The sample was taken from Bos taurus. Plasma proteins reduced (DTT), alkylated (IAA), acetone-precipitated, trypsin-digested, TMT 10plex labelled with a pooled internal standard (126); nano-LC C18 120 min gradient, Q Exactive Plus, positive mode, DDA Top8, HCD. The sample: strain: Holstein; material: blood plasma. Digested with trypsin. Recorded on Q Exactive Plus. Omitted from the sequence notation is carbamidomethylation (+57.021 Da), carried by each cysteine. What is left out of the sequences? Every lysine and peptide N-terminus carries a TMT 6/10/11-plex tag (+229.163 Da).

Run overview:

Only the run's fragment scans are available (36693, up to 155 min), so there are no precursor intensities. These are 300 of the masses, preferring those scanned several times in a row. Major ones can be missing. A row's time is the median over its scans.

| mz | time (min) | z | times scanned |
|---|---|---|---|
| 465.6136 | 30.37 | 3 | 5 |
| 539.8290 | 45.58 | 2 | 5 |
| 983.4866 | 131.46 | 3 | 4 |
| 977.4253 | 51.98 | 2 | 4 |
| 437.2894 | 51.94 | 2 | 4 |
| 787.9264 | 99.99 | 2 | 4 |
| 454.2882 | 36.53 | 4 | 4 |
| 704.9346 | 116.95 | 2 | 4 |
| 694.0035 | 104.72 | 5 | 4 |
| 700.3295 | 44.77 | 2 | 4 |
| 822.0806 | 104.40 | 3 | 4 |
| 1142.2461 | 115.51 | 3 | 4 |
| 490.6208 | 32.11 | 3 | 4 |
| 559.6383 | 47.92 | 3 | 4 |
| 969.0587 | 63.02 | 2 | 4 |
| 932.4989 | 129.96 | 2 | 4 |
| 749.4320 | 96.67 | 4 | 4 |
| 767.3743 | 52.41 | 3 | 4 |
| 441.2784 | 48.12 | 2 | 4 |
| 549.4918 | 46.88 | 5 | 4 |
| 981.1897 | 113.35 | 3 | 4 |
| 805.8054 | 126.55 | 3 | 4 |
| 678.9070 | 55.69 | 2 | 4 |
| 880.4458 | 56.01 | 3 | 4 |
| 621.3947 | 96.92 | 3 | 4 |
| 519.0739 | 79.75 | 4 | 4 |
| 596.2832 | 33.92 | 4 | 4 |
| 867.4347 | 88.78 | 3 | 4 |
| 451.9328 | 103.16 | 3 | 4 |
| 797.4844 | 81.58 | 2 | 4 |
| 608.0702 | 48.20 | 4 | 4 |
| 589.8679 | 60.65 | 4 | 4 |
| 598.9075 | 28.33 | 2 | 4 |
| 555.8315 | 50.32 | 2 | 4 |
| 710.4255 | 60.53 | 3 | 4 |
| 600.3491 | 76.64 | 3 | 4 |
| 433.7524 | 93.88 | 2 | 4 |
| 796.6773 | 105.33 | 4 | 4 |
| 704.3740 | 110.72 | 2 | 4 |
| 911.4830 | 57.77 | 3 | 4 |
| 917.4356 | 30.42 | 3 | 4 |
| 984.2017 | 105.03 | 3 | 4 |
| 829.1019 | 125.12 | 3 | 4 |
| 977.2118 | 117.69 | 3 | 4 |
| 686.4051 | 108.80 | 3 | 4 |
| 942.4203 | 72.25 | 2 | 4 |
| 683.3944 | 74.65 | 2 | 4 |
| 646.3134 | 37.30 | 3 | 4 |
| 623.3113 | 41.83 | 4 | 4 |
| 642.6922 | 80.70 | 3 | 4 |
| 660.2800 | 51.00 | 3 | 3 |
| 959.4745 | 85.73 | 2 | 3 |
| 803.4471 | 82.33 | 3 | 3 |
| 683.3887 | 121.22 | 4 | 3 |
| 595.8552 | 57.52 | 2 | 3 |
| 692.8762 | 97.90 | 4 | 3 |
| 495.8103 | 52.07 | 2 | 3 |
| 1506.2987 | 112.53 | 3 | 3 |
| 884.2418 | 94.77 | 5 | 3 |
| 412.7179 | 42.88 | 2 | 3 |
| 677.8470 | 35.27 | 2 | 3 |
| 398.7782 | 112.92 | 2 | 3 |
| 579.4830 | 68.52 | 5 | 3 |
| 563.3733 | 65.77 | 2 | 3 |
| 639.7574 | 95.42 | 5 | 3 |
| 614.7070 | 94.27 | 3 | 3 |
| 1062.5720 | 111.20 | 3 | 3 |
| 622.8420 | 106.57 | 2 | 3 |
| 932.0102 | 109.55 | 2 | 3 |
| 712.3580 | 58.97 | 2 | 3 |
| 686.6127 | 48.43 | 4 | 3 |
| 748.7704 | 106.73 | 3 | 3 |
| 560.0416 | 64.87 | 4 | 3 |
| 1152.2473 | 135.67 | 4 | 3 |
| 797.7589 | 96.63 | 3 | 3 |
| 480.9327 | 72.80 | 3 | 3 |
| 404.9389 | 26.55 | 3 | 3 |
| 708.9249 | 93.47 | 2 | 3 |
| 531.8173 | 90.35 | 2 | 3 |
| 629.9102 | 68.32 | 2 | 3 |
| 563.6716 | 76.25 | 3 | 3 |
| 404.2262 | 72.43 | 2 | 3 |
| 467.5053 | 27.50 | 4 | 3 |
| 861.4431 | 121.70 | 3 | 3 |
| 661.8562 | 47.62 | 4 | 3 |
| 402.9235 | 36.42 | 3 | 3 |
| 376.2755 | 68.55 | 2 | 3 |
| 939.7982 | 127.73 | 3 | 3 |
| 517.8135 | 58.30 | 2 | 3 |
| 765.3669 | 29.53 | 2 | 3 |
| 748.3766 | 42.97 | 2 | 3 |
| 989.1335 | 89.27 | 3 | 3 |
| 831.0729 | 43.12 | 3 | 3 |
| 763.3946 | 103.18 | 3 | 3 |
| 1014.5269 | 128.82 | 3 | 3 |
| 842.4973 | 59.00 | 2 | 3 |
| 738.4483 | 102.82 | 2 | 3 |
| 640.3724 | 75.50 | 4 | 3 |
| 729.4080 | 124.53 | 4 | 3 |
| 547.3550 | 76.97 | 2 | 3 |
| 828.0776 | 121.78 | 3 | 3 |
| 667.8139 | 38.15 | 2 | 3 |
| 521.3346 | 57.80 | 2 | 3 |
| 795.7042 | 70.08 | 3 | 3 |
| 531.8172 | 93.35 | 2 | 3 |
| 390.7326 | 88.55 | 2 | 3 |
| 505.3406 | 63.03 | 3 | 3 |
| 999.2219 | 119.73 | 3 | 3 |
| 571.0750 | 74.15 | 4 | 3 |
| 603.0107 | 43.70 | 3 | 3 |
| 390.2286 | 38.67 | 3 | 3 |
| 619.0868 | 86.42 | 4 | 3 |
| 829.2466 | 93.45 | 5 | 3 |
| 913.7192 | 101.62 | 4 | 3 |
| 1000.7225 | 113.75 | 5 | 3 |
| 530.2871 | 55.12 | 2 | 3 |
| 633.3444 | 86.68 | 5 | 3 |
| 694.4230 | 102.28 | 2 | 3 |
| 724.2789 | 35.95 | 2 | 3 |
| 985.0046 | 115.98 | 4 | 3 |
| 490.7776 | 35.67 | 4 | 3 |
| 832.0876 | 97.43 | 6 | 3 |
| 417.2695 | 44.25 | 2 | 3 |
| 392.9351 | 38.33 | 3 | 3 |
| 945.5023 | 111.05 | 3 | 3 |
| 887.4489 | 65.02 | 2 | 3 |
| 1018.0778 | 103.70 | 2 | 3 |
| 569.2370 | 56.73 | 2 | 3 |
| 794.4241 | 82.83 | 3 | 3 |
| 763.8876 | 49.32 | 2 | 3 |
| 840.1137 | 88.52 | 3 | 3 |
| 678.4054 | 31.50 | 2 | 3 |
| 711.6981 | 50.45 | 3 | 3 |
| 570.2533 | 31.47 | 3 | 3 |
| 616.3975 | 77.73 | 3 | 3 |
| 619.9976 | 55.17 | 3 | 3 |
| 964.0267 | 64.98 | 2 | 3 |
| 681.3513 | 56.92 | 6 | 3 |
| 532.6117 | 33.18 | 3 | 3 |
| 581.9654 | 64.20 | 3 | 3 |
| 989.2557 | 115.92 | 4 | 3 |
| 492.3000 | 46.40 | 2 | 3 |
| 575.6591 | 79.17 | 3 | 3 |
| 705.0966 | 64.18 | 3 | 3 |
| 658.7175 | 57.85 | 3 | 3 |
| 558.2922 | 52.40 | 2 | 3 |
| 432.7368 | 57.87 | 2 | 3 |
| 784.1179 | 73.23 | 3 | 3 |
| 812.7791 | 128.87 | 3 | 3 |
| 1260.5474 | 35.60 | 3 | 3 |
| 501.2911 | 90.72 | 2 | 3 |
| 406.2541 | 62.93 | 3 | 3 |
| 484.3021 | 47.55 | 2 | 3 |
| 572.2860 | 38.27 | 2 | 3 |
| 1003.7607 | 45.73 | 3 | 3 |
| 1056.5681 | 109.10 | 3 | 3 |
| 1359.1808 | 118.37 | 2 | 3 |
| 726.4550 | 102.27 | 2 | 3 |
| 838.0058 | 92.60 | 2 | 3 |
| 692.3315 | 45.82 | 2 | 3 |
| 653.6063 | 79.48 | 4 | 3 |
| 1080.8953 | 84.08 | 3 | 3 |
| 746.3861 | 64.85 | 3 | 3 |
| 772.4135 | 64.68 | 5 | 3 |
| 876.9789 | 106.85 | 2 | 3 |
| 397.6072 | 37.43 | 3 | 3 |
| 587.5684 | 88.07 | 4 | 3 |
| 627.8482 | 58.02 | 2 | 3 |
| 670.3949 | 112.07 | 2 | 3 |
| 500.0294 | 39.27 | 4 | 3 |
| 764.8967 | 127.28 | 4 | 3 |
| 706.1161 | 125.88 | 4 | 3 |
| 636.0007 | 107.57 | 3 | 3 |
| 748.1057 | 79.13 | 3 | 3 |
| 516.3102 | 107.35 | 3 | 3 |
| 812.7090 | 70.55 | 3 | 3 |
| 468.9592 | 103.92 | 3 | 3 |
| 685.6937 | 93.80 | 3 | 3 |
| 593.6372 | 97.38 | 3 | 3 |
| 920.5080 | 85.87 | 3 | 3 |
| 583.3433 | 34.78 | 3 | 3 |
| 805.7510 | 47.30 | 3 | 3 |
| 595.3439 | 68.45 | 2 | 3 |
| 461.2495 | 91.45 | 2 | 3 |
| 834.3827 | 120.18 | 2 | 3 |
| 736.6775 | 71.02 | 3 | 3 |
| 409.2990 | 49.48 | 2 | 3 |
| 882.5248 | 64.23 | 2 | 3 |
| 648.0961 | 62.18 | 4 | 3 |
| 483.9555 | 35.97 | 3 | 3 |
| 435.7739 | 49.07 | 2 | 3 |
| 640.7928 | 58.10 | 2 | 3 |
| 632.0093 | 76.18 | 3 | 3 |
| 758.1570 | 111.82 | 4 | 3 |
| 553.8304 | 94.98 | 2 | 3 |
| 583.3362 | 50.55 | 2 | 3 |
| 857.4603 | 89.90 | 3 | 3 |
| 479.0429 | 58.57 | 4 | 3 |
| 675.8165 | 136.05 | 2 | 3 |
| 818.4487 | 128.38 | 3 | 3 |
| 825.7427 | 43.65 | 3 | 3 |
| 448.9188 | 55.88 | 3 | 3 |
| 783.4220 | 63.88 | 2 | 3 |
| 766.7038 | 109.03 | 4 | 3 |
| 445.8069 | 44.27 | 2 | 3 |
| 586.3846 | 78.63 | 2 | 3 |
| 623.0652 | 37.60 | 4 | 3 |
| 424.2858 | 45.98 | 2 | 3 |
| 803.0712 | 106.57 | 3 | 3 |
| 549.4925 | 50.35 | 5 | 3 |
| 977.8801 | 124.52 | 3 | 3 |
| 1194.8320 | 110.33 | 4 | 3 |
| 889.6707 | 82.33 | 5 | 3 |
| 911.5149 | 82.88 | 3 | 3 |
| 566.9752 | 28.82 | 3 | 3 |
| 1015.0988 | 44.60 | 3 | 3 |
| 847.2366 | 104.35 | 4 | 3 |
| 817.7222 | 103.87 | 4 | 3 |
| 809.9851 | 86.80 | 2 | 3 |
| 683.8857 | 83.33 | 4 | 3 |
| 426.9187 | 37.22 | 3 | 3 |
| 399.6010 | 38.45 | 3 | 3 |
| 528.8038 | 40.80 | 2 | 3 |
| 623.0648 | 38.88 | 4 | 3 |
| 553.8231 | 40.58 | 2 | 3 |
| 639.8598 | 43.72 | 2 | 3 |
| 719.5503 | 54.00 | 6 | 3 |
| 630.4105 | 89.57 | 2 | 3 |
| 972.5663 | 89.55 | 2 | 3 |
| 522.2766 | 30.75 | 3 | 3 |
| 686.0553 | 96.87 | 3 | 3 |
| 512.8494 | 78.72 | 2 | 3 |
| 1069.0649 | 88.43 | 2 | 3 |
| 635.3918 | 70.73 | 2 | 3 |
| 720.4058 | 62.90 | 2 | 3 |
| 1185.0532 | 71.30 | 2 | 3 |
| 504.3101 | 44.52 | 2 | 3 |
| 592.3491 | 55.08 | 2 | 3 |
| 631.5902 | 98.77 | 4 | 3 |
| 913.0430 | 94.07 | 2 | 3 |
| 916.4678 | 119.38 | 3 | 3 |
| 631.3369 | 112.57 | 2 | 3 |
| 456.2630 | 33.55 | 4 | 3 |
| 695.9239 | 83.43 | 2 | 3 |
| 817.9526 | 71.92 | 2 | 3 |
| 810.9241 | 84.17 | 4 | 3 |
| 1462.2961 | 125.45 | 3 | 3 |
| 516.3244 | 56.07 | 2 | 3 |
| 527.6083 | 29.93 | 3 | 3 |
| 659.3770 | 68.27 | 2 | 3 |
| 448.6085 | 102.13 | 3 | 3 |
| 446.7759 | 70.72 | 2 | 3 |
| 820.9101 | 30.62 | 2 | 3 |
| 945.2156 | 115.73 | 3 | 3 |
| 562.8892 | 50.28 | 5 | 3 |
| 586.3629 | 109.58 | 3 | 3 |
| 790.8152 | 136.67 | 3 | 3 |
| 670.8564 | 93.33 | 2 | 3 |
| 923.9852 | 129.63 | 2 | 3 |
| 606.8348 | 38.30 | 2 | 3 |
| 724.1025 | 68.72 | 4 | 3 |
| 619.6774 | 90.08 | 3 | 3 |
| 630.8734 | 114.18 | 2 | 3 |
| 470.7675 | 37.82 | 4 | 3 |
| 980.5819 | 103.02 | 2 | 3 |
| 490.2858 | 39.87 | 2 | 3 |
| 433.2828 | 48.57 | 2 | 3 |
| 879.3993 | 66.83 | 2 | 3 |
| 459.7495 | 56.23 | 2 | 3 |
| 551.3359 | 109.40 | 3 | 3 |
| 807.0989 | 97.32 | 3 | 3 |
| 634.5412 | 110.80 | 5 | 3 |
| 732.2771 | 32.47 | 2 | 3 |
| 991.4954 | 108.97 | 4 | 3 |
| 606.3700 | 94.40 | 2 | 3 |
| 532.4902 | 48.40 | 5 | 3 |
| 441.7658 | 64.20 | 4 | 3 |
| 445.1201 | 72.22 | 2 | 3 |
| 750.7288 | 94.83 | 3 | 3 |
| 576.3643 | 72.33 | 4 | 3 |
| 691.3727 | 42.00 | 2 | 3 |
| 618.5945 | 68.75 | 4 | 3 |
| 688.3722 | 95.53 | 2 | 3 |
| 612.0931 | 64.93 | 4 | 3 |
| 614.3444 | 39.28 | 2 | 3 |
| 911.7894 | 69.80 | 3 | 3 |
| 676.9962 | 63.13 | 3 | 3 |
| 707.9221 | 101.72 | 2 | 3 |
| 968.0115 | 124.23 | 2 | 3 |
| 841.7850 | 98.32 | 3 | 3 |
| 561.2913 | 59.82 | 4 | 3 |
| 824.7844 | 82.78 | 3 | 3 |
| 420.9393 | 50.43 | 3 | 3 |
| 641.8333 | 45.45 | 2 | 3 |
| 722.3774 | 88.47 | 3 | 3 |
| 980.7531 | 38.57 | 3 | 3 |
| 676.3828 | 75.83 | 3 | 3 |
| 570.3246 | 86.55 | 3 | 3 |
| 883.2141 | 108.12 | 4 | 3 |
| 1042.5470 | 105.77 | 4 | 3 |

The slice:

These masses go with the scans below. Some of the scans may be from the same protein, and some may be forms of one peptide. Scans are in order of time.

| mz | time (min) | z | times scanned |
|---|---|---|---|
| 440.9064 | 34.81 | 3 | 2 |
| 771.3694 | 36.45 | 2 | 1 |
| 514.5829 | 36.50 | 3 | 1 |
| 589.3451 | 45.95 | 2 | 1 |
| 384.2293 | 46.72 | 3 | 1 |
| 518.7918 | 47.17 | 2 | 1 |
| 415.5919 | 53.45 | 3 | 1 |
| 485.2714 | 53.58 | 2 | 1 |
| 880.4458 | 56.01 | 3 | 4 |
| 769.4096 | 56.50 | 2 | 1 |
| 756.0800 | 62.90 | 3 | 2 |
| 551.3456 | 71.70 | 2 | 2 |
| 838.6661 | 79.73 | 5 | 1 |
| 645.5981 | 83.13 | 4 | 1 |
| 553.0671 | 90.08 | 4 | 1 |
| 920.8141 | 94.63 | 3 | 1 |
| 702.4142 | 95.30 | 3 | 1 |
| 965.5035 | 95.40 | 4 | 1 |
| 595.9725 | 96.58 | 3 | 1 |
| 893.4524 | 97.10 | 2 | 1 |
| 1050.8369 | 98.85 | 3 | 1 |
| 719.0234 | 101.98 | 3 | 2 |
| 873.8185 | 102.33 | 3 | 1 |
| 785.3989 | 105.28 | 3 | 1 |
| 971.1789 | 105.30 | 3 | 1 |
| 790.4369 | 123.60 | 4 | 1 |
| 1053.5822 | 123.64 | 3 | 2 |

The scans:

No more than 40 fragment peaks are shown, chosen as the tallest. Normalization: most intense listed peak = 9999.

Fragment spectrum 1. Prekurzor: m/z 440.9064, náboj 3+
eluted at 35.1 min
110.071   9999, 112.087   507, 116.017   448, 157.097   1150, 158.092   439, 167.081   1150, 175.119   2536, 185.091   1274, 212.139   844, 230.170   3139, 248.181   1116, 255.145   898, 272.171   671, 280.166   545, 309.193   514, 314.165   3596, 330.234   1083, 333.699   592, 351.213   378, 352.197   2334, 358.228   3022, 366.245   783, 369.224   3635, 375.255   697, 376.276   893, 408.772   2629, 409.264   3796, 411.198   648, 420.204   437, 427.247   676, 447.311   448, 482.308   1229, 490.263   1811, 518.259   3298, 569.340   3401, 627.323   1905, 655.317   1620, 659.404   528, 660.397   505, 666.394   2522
Identified fragments: 110.071 [immonium H] | 112.087 [immonium R-NH3] | 157.097 [int. PS-CO] | 158.092 [y1-NH3] | 167.081 [int. PS-H2O] | 175.119 [y1] | 185.091 [int. PS] | 230.170 [cleaved tag] | 255.145 [y2-NH3] | 272.171 [y2] | 330.234 [a1] | 333.699 [y6^2] | 351.213 [y3-H2O] | 352.197 [y3-NH3] | 358.228 [b1] | 369.224 [y3] | 411.198 [b5-H2O^2] | 420.204 [b5^2] | 482.308 [y4] | 490.263 [a2] | 518.259 [b2] | 569.340 [y5] | 627.323 [a3] | 655.317 [b3] | 666.394 [y6]
ID: QCHPSLPPR
Certainty: 99%

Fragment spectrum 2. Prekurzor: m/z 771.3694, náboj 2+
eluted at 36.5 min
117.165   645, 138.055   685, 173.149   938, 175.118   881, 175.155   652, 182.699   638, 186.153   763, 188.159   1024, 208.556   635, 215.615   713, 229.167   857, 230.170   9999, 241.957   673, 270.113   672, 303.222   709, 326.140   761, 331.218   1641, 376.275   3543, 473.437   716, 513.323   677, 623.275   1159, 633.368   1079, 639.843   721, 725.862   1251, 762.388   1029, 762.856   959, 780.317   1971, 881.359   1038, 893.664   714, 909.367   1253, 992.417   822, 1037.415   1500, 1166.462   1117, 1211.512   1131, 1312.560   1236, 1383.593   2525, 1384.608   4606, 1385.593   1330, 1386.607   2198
Identified fragments: 230.170 [cleaved tag] | 303.222 [a1] | 331.218 [b1] | 376.275 [y1] | 623.275 [a3] | 633.368 [y3] | 762.856 [parent-NH3^2] | 780.317 [b4] | 909.367 [b5] | 1037.415 [b6] | 1166.462 [b7] | 1211.512 [y7]
ID: TCCEEQEK
Certainty: 95%

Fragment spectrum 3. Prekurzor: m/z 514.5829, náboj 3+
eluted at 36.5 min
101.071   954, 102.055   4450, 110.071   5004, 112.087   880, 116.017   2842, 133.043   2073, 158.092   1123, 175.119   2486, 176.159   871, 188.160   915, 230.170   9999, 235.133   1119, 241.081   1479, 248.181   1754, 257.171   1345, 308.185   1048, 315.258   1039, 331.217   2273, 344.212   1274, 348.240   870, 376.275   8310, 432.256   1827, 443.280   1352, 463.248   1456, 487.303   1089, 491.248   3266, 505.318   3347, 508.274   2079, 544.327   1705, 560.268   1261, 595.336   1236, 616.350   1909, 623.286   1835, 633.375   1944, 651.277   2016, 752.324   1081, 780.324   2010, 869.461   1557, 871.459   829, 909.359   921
Same neutral mass as scan 2, at another charge and at about the same time. Shared peaks include that scan's b1, b4, b5, y1 and y3.
Identified fragments: 101.071 [immonium Q] | 102.055 [immonium E] | 133.043 [immonium C(cam)] | 230.170 [cleaved tag] | 308.185 [y3-H2O^2] | 331.217 [b1] | 376.275 [y1] | 463.248 [a2] | 487.303 [y2-H2O] | 491.248 [b2] | 505.318 [y2] | 616.350 [y3-NH3] | 623.286 [a3] | 633.375 [y3] | 651.277 [b3] | 752.324 [a4] | 780.324 [b4] | 909.359 [b5]
ID: TCCEEQEK
Certainty: 99%

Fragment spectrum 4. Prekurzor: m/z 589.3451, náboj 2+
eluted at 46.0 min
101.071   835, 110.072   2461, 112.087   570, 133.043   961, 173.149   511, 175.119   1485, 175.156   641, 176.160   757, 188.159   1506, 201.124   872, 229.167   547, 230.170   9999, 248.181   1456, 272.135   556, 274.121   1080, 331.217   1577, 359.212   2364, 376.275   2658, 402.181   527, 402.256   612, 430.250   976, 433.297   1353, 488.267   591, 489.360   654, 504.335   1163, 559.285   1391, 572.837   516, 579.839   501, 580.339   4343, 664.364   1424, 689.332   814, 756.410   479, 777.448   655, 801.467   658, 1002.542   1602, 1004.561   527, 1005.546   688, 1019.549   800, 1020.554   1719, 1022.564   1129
Identified fragments: none
ID: unknown

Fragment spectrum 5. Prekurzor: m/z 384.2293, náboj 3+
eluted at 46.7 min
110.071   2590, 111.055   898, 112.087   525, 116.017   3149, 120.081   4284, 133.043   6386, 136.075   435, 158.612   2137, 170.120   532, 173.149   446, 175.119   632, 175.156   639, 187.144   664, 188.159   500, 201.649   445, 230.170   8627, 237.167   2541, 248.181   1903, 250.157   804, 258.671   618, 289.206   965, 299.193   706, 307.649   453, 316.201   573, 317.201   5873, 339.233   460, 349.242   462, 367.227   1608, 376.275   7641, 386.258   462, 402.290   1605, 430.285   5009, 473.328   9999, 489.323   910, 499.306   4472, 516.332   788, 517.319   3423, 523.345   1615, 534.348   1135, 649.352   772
Identified fragments: 230.170 [cleaved tag] | 237.167 [y2^2] | 289.206 [a1] | 317.201 [b1] | 376.275 [y1] | 473.328 [y2]
ID: SGATMPK at M+1
Certainty: 80%

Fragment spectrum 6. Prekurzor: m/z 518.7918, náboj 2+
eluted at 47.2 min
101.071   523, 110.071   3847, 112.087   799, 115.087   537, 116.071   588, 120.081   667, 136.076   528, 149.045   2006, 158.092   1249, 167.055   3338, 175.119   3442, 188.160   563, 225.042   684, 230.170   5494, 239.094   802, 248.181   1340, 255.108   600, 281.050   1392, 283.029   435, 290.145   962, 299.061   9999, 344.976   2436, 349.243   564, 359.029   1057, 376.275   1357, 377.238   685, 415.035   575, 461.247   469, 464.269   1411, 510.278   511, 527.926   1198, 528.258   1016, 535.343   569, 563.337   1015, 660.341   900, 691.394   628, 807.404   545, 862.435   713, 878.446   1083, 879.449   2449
Identified fragments: 101.071 [immonium Q] | 112.087 [immonium R-NH3] | 120.081 [immonium F] | 158.092 [y1-NH3] | 175.119 [y1] | 230.170 [cleaved tag] | 349.243 [a1] | 377.238 [b1] | 464.269 [b2] | 510.278 [parent-NH3^2] | 535.343 [a3] | 563.337 [b3] | 660.341 [y6] | 691.394 [b4]
ID: FSVQGNR
Certainty: 99%

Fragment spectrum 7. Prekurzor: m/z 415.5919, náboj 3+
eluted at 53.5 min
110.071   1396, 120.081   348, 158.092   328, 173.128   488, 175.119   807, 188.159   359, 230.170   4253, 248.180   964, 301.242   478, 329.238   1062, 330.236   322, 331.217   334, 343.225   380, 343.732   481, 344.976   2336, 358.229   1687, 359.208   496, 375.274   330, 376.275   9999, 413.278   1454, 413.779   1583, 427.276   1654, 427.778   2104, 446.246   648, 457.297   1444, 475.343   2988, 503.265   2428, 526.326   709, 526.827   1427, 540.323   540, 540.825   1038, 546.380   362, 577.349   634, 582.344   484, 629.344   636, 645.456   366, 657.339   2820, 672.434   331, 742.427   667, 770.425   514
Identified fragments: 230.170 [cleaved tag] | 331.217 [a1] | 359.208 [b1] | 376.275 [y1] | 446.246 [b2] | 475.343 [y2] | 503.265 [b3] | 629.344 [a5] | 657.339 [b5] | 742.427 [a6] | 770.425 [b6]
ID: ESGPGLVK
Certainty: 99%

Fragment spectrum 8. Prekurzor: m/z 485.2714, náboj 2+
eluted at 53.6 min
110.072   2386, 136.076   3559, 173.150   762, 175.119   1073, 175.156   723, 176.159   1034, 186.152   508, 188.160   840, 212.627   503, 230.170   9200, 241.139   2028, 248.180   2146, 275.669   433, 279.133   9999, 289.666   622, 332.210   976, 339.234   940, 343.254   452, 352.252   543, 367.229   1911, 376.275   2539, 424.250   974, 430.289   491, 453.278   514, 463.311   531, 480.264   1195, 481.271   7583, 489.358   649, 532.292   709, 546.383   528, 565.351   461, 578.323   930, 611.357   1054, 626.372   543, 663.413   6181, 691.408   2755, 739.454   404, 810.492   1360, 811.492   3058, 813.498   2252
Identified fragments: 110.072 [immonium H] | 136.076 [immonium Y] | 230.170 [cleaved tag] | 279.133 [y2] | 289.666 [b4^2] | 339.234 [a1] | 367.229 [b1] | 424.250 [b2] | 453.278 [a3] | 481.271 [b3] | 578.323 [b4] | 663.413 [a5] | 691.408 [b5]
ID: HGGPLPY
Certainty: 90%

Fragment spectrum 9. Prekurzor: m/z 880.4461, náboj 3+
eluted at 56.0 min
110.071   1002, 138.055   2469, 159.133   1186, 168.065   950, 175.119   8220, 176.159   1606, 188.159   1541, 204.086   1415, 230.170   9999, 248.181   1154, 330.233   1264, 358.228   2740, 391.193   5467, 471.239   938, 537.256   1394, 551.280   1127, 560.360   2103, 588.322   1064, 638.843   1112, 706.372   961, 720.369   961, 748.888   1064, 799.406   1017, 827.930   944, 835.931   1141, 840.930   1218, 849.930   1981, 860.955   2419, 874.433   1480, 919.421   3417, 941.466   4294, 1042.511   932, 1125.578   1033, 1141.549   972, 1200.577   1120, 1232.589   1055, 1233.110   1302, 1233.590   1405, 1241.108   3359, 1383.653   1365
Identified fragments: none
ID: unidentified

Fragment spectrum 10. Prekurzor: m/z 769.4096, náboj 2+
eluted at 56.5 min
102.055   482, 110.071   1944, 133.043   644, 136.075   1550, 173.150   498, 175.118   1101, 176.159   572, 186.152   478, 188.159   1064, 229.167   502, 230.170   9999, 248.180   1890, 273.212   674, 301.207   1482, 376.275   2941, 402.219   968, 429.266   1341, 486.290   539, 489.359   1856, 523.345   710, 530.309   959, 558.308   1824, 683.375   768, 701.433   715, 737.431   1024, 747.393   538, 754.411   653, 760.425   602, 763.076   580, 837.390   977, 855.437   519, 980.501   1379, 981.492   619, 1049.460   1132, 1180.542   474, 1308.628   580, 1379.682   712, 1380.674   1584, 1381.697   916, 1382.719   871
Identified fragments: 102.055 [immonium E] | 133.043 [immonium C(cam)] | 230.170 [cleaved tag] | 273.212 [a1] | 301.207 [b1] | 376.275 [y1] | 429.266 [b2] | 523.345 [y2] | 530.309 [a3] | 558.308 [b3] | 683.375 [y3] | 754.411 [y4] | 855.437 [b6] | 980.501 [y6]
ID: AQEPEACFK
Certainty: 99%

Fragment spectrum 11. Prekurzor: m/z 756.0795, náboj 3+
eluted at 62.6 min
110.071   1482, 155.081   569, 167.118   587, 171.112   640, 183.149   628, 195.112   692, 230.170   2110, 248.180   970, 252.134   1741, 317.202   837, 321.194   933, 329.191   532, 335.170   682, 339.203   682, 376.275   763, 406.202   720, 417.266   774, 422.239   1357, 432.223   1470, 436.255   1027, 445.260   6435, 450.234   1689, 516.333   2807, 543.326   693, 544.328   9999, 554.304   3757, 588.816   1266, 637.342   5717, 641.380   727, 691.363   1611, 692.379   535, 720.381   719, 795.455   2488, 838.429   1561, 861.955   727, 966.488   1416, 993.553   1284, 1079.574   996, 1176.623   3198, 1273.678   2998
Identified fragments: 110.071 [immonium H] | 155.081 [int. PG] | 167.118 [int. PP-CO] | 195.112 [int. PP] | 230.170 [cleaved tag] | 252.134 [int. PPG] | 317.202 [b1] | 329.191 [y3] | 339.203 [int. PLQ] | 417.266 [a2] | 422.239 [int. QVPP] | 436.255 [int. PPLQ] | 445.260 [b2] | 450.234 [int. PPGPT] | 516.333 [a3] | 544.328 [b3] | 554.304 [y5] | 588.816 [y10^2] | 637.342 [y11^2] | 641.380 [b4] | 691.363 [y6] | 720.381 [int. PPLQFH] | 795.455 [b6] | 838.429 [y7] | 861.955 [y16^2] | 966.488 [y8] | 993.553 [b8] | 1079.574 [y9] | 1176.623 [y10] | 1273.678 [y11]
ID: SQVPPGPTPPLQFHPQGPR
Certainty: 99%

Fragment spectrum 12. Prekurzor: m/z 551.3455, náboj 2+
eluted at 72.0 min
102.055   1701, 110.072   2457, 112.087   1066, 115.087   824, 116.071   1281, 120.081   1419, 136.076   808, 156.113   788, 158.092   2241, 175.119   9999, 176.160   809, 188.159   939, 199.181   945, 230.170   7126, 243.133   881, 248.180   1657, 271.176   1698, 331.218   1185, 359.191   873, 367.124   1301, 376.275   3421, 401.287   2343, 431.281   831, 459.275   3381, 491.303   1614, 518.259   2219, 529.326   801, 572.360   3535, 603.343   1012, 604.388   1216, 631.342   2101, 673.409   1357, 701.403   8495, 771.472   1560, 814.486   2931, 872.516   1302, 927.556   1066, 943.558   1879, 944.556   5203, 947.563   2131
Identified fragments: 102.055 [immonium E] | 112.087 [immonium R-NH3] | 158.092 [y1-NH3] | 175.119 [y1] | 230.170 [cleaved tag] | 243.133 [int. LE] | 271.176 [y2-NH3] | 331.218 [b1] | 401.287 [y3] | 431.281 [a3] | 459.275 [b3] | 572.360 [b4] | 673.409 [a5] | 701.403 [b5] | 771.472 [y7] | 814.486 [b6]
ID: TGALELLR
Certainty: 99%

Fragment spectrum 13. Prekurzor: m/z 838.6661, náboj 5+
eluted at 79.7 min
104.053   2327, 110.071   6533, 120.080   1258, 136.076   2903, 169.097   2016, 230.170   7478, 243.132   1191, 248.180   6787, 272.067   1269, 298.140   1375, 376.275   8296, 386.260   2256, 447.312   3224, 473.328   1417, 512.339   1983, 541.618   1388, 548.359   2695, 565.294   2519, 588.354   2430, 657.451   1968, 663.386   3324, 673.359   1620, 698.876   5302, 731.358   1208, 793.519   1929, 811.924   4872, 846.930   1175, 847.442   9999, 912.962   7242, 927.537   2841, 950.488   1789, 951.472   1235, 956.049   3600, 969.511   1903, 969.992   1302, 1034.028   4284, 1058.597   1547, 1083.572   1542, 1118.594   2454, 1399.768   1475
Identified fragments: 104.053 [immonium M] | 110.071 [immonium H] | 230.170 [cleaved tag] | 298.140 [int. AEP] | 376.275 [y1] | 447.312 [y2] | 512.339 [int. GPK] | 548.359 [y3] | 663.386 [y4] | 927.537 [y14^2] | 956.049 [y15^2] | 1118.594 [y9] | 1399.768 [y12]
ID: ARVHVSEEGAEPEAMLEVLGPKPALPAGTEDTAK at M+2
Certainty: 90%

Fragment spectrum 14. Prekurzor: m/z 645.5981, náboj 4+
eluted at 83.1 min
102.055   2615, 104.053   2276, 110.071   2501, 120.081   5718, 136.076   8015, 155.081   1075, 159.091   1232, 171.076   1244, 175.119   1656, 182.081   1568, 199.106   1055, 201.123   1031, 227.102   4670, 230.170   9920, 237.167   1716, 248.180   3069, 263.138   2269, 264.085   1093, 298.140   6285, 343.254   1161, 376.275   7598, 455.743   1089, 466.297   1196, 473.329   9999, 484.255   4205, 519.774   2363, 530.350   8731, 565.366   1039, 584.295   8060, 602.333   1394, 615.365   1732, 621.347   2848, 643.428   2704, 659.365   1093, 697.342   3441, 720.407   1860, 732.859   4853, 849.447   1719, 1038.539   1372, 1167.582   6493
Identified fragments: 102.055 [immonium E] | 104.053 [immonium M] | 110.071 [immonium H] | 155.081 [int. GP] | 199.106 [int. EP-CO] | 227.102 [int. EP] | 230.170 [cleaved tag] | 237.167 [y2^2] | 298.140 [int. AEP] | 376.275 [y1] | 455.743 [b6^2] | 466.297 [b2] | 473.329 [y2] | 484.255 [b7^2] | 519.774 [b8^2] | 530.350 [y3] | 565.366 [b3] | 584.295 [b9^2] | 643.428 [y4] | 697.342 [b11^2] | 732.859 [b12^2] | 1038.539 [b8] | 1167.582 [b9]
ID: VHVSEEGAEPEAMLEVLGPK
Certainty: 99%

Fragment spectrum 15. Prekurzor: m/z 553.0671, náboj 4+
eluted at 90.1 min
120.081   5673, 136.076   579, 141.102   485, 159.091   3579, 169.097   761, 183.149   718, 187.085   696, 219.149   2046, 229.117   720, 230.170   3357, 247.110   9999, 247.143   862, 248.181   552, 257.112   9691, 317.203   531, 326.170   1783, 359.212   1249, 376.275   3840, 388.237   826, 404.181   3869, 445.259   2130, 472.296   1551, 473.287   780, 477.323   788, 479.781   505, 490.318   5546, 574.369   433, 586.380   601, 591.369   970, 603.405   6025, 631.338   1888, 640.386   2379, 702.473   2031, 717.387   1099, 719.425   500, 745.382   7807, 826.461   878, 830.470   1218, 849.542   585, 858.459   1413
Identified fragments: 159.091 [immonium W] | 230.170 [cleaved tag] | 359.212 [b1] | 376.275 [y1] | 472.296 [b2] | 477.323 [y2] | 479.781 [y7^2] | 591.369 [y3] | 640.386 [b4] | 719.425 [y4] | 826.461 [b5]
ID: EIPAWVPLDPAAQNTK at M+1
Certainty: 99%

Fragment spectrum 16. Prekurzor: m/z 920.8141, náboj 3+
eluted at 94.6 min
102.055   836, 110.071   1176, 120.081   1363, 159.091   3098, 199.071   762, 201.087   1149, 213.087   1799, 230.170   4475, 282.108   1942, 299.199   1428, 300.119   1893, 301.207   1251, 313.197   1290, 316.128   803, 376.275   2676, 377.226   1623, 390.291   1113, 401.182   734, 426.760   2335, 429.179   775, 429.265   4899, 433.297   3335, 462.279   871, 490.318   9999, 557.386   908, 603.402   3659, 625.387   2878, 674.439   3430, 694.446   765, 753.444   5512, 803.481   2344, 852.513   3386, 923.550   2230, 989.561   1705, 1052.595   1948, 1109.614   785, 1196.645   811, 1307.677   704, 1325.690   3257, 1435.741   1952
Identified fragments: 102.055 [immonium E] | 120.081 [immonium F] | 159.091 [immonium W] | 201.087 [int. AE] | 213.087 [int. PD] | 230.170 [cleaved tag] | 282.108 [int. PDS-H2O] | 300.119 [int. PDS] | 301.207 [b1] | 316.128 [int. WE] | 376.275 [y1] | 429.265 [b2] | 433.297 [y2] | 490.318 [y3] | 603.402 [y4] | 625.387 [b4] | 674.439 [y5] | 753.444 [b5] | 803.481 [y6] | 852.513 [b6] | 923.550 [b7] | 989.561 [y7] | 1052.595 [b8] | 1109.614 [b9] | 1196.645 [b10] | 1307.677 [b11-H2O] | 1325.690 [b11] | 1435.741 [y11]
ID: AQPVQVAEGSEPDSFWEALGGK
Certainty: 99%

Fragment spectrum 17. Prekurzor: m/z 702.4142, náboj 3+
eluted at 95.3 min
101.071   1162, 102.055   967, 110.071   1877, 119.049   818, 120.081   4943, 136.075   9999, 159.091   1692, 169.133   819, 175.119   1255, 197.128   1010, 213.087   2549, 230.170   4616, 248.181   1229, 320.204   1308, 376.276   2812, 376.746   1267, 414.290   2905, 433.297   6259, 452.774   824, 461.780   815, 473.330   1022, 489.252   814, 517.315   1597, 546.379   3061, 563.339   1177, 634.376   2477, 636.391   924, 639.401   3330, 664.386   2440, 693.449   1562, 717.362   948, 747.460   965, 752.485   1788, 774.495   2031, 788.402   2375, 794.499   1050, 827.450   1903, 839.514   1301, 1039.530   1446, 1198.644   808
Identified fragments: 101.071 [immonium Q] | 102.055 [immonium E] | 120.081 [immonium F] | 230.170 [cleaved tag] | 376.276 [y1] | 414.290 [b2] | 433.297 [y2] | 546.379 [y3] | 639.401 [b4] | 693.449 [y4] | 752.485 [b5] | 794.499 [y5] | 839.514 [b6] | 1198.644 [b9]
ID: LAPQLSTEELTFLGK
Certainty: 99%

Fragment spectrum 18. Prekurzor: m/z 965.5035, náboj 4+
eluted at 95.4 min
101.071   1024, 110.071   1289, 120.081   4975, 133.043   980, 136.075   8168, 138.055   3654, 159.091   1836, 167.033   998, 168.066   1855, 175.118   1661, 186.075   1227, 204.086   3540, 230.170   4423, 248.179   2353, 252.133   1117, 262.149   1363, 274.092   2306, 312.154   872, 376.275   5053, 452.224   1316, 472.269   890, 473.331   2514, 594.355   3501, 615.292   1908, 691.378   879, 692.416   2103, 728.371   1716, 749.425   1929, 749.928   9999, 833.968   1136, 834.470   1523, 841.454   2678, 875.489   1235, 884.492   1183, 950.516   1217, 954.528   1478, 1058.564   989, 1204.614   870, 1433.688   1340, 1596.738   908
Identified fragments: 101.071 [immonium Q] | 120.081 [immonium F] | 136.075 [immonium Y] | 175.118 [y1] | 230.170 [cleaved tag] | 312.154 [int. PVD] | 452.224 [y3] | 594.355 [b7^2] | 615.292 [y4] | 692.416 [b9^2] | 728.371 [y5] | 749.928 [b10^2] | 833.968 [b12^2] | 834.470 [b12^2+i] | 841.454 [y6] | 875.489 [b13-H2O^2] | 884.492 [b13^2] | 954.528 [y7] | 1058.564 [b16^2] | 1204.614 [y9] | 1433.688 [y12] | 1596.738 [y13]
ID: IEGSDKVPVDPATYGQFYGGDSYIILYNYR
Certainty: 90%

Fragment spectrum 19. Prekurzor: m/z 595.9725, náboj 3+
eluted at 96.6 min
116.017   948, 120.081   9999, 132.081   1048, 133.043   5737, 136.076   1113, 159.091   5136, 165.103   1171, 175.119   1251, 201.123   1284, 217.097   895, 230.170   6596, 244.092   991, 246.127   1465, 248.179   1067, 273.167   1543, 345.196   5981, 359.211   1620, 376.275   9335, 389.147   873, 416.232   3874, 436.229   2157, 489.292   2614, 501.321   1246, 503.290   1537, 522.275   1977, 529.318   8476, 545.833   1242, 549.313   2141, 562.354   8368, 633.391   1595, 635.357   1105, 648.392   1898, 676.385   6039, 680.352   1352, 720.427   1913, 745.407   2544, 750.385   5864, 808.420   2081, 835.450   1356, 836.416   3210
Identified fragments: 120.081 [immonium F] | 136.076 [immonium Y] | 175.119 [y1] | 230.170 [cleaved tag] | 359.211 [b1] | 436.229 [y3] | 522.275 [b2] | 549.313 [y4] | 635.357 [b3] | 680.352 [y5] | 750.385 [b4]
ID: EYLDIDQMIFNR
Certainty: 99%

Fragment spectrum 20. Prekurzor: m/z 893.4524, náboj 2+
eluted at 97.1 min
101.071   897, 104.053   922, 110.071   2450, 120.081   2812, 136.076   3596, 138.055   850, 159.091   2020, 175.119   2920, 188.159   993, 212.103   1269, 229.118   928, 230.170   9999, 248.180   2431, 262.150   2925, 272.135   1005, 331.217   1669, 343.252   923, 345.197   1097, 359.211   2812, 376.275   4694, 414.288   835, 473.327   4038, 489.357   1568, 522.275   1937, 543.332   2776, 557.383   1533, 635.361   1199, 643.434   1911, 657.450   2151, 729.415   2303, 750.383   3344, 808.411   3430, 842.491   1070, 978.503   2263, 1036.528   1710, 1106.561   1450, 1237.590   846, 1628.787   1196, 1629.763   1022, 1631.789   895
The same neutral mass as scan 19, in a different charge state. The peaks in common include that scan's b1, b2, b3, b4 and y1.
Identified fragments: 101.071 [immonium Q] | 104.053 [immonium M] | 120.081 [immonium F] | 136.076 [immonium Y] | 175.119 [y1] | 230.170 [cleaved tag] | 272.135 [y2-NH3] | 331.217 [a1] | 359.211 [b1] | 522.275 [b2] | 635.361 [b3] | 750.383 [b4] | 808.411 [y6] | 978.503 [b6] | 1036.528 [y8] | 1106.561 [b7] | 1237.590 [b8]
ID: EYLDIDQMIFNR
Certainty: 99%

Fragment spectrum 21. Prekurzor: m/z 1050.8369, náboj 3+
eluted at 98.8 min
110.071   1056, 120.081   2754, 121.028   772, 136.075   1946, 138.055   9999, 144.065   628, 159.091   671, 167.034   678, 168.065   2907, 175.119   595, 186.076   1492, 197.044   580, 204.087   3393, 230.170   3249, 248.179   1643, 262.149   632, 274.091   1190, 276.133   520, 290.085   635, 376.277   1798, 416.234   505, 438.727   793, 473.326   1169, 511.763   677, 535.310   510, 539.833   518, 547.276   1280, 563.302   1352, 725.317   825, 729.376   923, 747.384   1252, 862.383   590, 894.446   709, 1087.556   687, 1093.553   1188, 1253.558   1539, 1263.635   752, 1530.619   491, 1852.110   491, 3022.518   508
Identified fragments: 110.071 [immonium H] | 120.081 [immonium F] | 136.075 [immonium Y] | 175.119 [y1] | 230.170 [cleaved tag] | 416.234 [b2] | 535.310 [a3] | 563.302 [b3] | 725.317 [y6] | 729.376 [b5-H2O] | 747.384 [b5] | 862.383 [y7] | 894.446 [b6] | 1093.553 [b8] | 1253.558 [y10] | 1263.635 [b10]
ID: EGFPSFQAVAYLNDQPFFHYNSEGR at M+1
Certainty: 85%

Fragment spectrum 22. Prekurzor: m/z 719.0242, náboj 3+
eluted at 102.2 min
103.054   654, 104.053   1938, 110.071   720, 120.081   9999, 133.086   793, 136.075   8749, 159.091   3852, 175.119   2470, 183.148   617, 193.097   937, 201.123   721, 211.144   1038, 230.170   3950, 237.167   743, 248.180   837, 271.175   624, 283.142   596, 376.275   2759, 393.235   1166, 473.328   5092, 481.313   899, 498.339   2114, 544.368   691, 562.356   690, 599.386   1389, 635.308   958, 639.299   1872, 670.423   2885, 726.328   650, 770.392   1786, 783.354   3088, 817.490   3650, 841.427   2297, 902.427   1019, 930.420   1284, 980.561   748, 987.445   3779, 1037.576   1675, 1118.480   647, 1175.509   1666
Identified fragments: 104.053 [immonium M] | 120.081 [immonium F] | 136.075 [immonium Y] | 175.119 [y1] | 183.148 [int. PL-CO] | 211.144 [int. PL] | 230.170 [cleaved tag] | 271.175 [y2-NH3] | 393.235 [b1] | 481.313 [y4-NH3] | 498.339 [y4] | 599.386 [y5] | 639.299 [b3] | 670.423 [y6] | 726.328 [b4] | 783.354 [b5] | 817.490 [y7] | 902.427 [a6] | 930.420 [b6] | 980.561 [y8] | 987.445 [b7] | 1037.576 [y9] | 1118.480 [b8] | 1175.509 [b9]
ID: YMDSGFGMGYFATPLIR
Certainty: 99%

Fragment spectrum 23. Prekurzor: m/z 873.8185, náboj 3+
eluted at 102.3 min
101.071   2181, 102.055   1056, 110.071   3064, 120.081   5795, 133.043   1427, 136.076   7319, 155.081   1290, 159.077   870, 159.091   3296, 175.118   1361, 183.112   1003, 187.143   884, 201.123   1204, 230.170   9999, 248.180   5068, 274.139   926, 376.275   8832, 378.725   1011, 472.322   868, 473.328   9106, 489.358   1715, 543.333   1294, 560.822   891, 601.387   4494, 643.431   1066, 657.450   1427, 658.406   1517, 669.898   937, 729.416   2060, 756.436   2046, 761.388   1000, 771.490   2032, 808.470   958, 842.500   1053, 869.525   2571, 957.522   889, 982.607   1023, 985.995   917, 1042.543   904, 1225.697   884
Identified fragments: 101.071 [immonium Q] | 102.055 [immonium E] | 133.043 [immonium C(cam)] | 230.170 [cleaved tag] | 376.275 [y1] | 601.387 [y3] | 756.436 [b5] | 771.490 [y5] | 869.525 [b6] | 982.607 [b7] | 1225.697 [b9]
ID: LANEVLLENICAM[Oxidation]EGLPQK at M+3
Certainty: 80%

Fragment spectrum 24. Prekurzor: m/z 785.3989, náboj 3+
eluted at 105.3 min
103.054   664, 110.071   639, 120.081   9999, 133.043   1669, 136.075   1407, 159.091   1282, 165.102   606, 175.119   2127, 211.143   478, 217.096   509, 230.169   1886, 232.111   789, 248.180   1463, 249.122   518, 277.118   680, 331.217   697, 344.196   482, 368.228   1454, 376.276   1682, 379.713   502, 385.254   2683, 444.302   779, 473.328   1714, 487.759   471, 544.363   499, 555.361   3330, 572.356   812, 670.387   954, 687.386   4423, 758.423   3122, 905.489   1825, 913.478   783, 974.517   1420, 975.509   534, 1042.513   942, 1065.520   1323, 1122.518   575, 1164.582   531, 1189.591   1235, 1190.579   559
Identified fragments: 120.081 [immonium F] | 133.043 [immonium C(cam)] | 175.119 [y1] | 211.143 [int. LP] | 230.169 [cleaved tag] | 249.122 [int. FE-CO] | 277.118 [int. FE] | 331.217 [b1] | 368.228 [y3-NH3] | 385.254 [y3] | 444.302 [b2] | 544.363 [a3] | 555.361 [y5] | 572.356 [b3] | 670.387 [y6] | 687.386 [b4] | 758.423 [b5] | 905.489 [b6] | 913.478 [y8] | 1042.513 [y9] | 1065.520 [b7] | 1164.582 [b8] | 1189.591 [y10]
ID: TLQDAFCVFEENN[Deamidated]GLPLR at M+1
Certainty: 90%

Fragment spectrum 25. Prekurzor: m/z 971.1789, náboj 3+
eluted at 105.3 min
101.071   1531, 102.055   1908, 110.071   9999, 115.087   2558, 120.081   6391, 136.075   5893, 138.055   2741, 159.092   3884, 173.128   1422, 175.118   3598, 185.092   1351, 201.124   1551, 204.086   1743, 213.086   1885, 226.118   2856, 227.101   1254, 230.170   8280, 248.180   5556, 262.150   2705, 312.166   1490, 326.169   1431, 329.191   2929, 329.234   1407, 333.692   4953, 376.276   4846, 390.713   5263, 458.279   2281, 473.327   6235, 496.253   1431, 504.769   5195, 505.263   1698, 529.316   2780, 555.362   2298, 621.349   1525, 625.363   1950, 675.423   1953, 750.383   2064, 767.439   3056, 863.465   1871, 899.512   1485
Identified fragments: none
ID: unknown

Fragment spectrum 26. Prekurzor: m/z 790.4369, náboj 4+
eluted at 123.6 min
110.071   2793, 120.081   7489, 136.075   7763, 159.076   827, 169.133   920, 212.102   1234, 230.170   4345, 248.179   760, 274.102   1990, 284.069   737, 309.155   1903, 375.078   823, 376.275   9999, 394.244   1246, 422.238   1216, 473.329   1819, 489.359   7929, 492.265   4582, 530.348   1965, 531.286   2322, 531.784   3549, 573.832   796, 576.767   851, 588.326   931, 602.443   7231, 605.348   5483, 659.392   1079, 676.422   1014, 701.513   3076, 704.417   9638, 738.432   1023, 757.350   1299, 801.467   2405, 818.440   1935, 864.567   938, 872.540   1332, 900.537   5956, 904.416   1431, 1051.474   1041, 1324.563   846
Identified fragments: 120.081 [immonium F] | 136.075 [immonium Y] | 159.076 [int. TG] | 212.102 [int. PN] | 230.170 [cleaved tag] | 274.102 [int. TGD] | 309.155 [int. PPN] | 376.275 [y1] | 422.238 [int. PPNL] | 489.359 [y2] | 492.265 [b2] | 602.443 [y3] | 605.348 [b3] | 676.422 [a4] | 701.513 [y4] | 704.417 [b4] | 801.467 [b5] | 864.567 [y5] | 872.540 [a6] | 900.537 [b6]
ID: FDLVPVPPNLYGDFFTGDAYVILK
Certainty: 90%

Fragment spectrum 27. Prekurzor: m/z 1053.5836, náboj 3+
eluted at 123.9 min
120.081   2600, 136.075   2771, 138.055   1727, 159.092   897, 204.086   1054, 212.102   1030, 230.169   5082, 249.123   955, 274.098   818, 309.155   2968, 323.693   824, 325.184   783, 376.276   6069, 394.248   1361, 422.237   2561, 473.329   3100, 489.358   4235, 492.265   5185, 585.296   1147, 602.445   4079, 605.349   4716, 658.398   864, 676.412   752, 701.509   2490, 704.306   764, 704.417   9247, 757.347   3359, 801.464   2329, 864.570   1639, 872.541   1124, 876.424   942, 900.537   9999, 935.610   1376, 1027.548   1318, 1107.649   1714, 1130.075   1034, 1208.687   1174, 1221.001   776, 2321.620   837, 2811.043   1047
Same neutral mass as scan 26, at another charge and at about the same time. Shared peaks include scan 26's b4, b5, b6, y1, y2, y3, y4 and y5.
Identified fragments: 120.081 [immonium F] | 136.075 [immonium Y] | 212.102 [int. PN] | 230.169 [cleaved tag] | 249.123 [int. FT] | 309.155 [int. PPN] | 325.184 [int. PNL] | 376.276 [y1] | 422.237 [int. PPNL] | 489.358 [y2] | 492.265 [b2] | 602.445 [y3] | 605.349 [b3] | 701.509 [y4] | 704.417 [b4] | 801.464 [b5] | 864.570 [y5] | 872.541 [a6] | 900.537 [b6] | 935.610 [y6] | 1107.649 [y8] | 1208.687 [b9]
ID: FDLVPVPPNLYGDFFTGDAYVILK
Certainty: 99%

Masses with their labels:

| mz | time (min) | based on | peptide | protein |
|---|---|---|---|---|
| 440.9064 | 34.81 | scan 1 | QCHPSLPPR | Primary amine oxidase, liver isozyme (Q29437) |
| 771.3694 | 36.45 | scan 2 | TCCEEQEK | AFM |
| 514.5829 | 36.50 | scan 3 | TCCEEQEK | AFM |
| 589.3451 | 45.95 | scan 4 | no label | - |
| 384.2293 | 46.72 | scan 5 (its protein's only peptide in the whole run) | SGATMPK at M+1 (uncertain) | Cysteine-rich protein 1 (A0A3Q1MWF7), if the peptide is right (rests on one peptide) |
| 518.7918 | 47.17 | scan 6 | FSVQGNR | Primary amine oxidase, liver isozyme (Q29437) |
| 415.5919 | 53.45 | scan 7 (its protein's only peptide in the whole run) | ESGPGLVK | Ig heavy chain variable region (A0A6B9SDX9) (rests on one peptide) |
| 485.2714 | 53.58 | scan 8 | HGGPLPY | Primary amine oxidase, liver isozyme (Q29437) (or a close relative) |
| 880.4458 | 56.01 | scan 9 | no label | - |
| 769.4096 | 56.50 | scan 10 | AQEPEACFK | AFM |
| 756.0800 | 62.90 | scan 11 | SQVPPGPTPPLQFHPQGPR | Primary amine oxidase, liver isozyme (Q29437) |
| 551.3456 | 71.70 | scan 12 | TGALELLR | GSN |
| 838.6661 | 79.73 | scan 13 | ARVHVSEEGAEPEAMLEVLGPKPALPAGTEDTAK at M+2 | GSN |
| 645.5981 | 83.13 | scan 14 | VHVSEEGAEPEAMLEVLGPK | GSN |
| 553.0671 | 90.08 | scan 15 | EIPAWVPLDPAAQNTK at M+1 | AZGP1 |
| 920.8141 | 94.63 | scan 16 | AQPVQVAEGSEPDSFWEALGGK | GSN |
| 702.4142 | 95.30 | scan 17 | LAPQLSTEELTFLGK | AFM |
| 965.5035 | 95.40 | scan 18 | IEGSDKVPVDPATYGQFYGGDSYIILYNYR | GSN |
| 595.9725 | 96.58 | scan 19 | EYLDIDQMIFNR | Primary amine oxidase, liver isozyme (Q29437) (or a close relative) |
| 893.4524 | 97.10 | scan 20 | EYLDIDQMIFNR | Primary amine oxidase, liver isozyme (Q29437) (or a close relative) |
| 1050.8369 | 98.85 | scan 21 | EGFPSFQAVAYLNDQPFFHYNSEGR at M+1 | AZGP1 |
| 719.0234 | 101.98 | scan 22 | YMDSGFGMGYFATPLIR | Primary amine oxidase, liver isozyme (Q29437) |
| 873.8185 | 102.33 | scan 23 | LANEVLLENICAM[Oxidation]EGLPQK at M+3 (uncertain) | AFM, if the peptide is right |
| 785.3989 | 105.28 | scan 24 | TLQDAFCVFEENN[Deamidated]GLPLR at M+1 | a variant or close relative of Primary amine oxidase, liver isozyme (Q29437) |
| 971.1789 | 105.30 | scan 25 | no label | - |
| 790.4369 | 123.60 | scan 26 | FDLVPVPPNLYGDFFTGDAYVILK | GSN |
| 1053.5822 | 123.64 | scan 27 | FDLVPVPPNLYGDFFTGDAYVILK | GSN |

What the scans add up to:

- Scans 1, 6, 8, 11, 19, 20, 22 and 24: 7 peptides of Primary amine oxidase, liver isozyme (Q29437) or of its close relatives.
- Scans 2, 3, 10 and 17: 3 peptides of Afamin (AFM, G3MYZ3). These scans cover residues 191-198, 438-452 and 583-591 of its 604 residues. Scan 23 may belong here too.
- Scans 12, 13, 14, 16, 18, 26 and 27: 6 peptides of Gelsolin (GSN, Q3SX14). These scans cover residues 25-48, 205-238, 401-430, 565-572 and 576-597 of its 731 residues.
- Scans 15 and 21: 2 peptides of Zinc-alpha-2-glycoprotein (AZGP1, Q3ZCH5). These scans cover residues 39-63 and 147-162 of its 299 residues.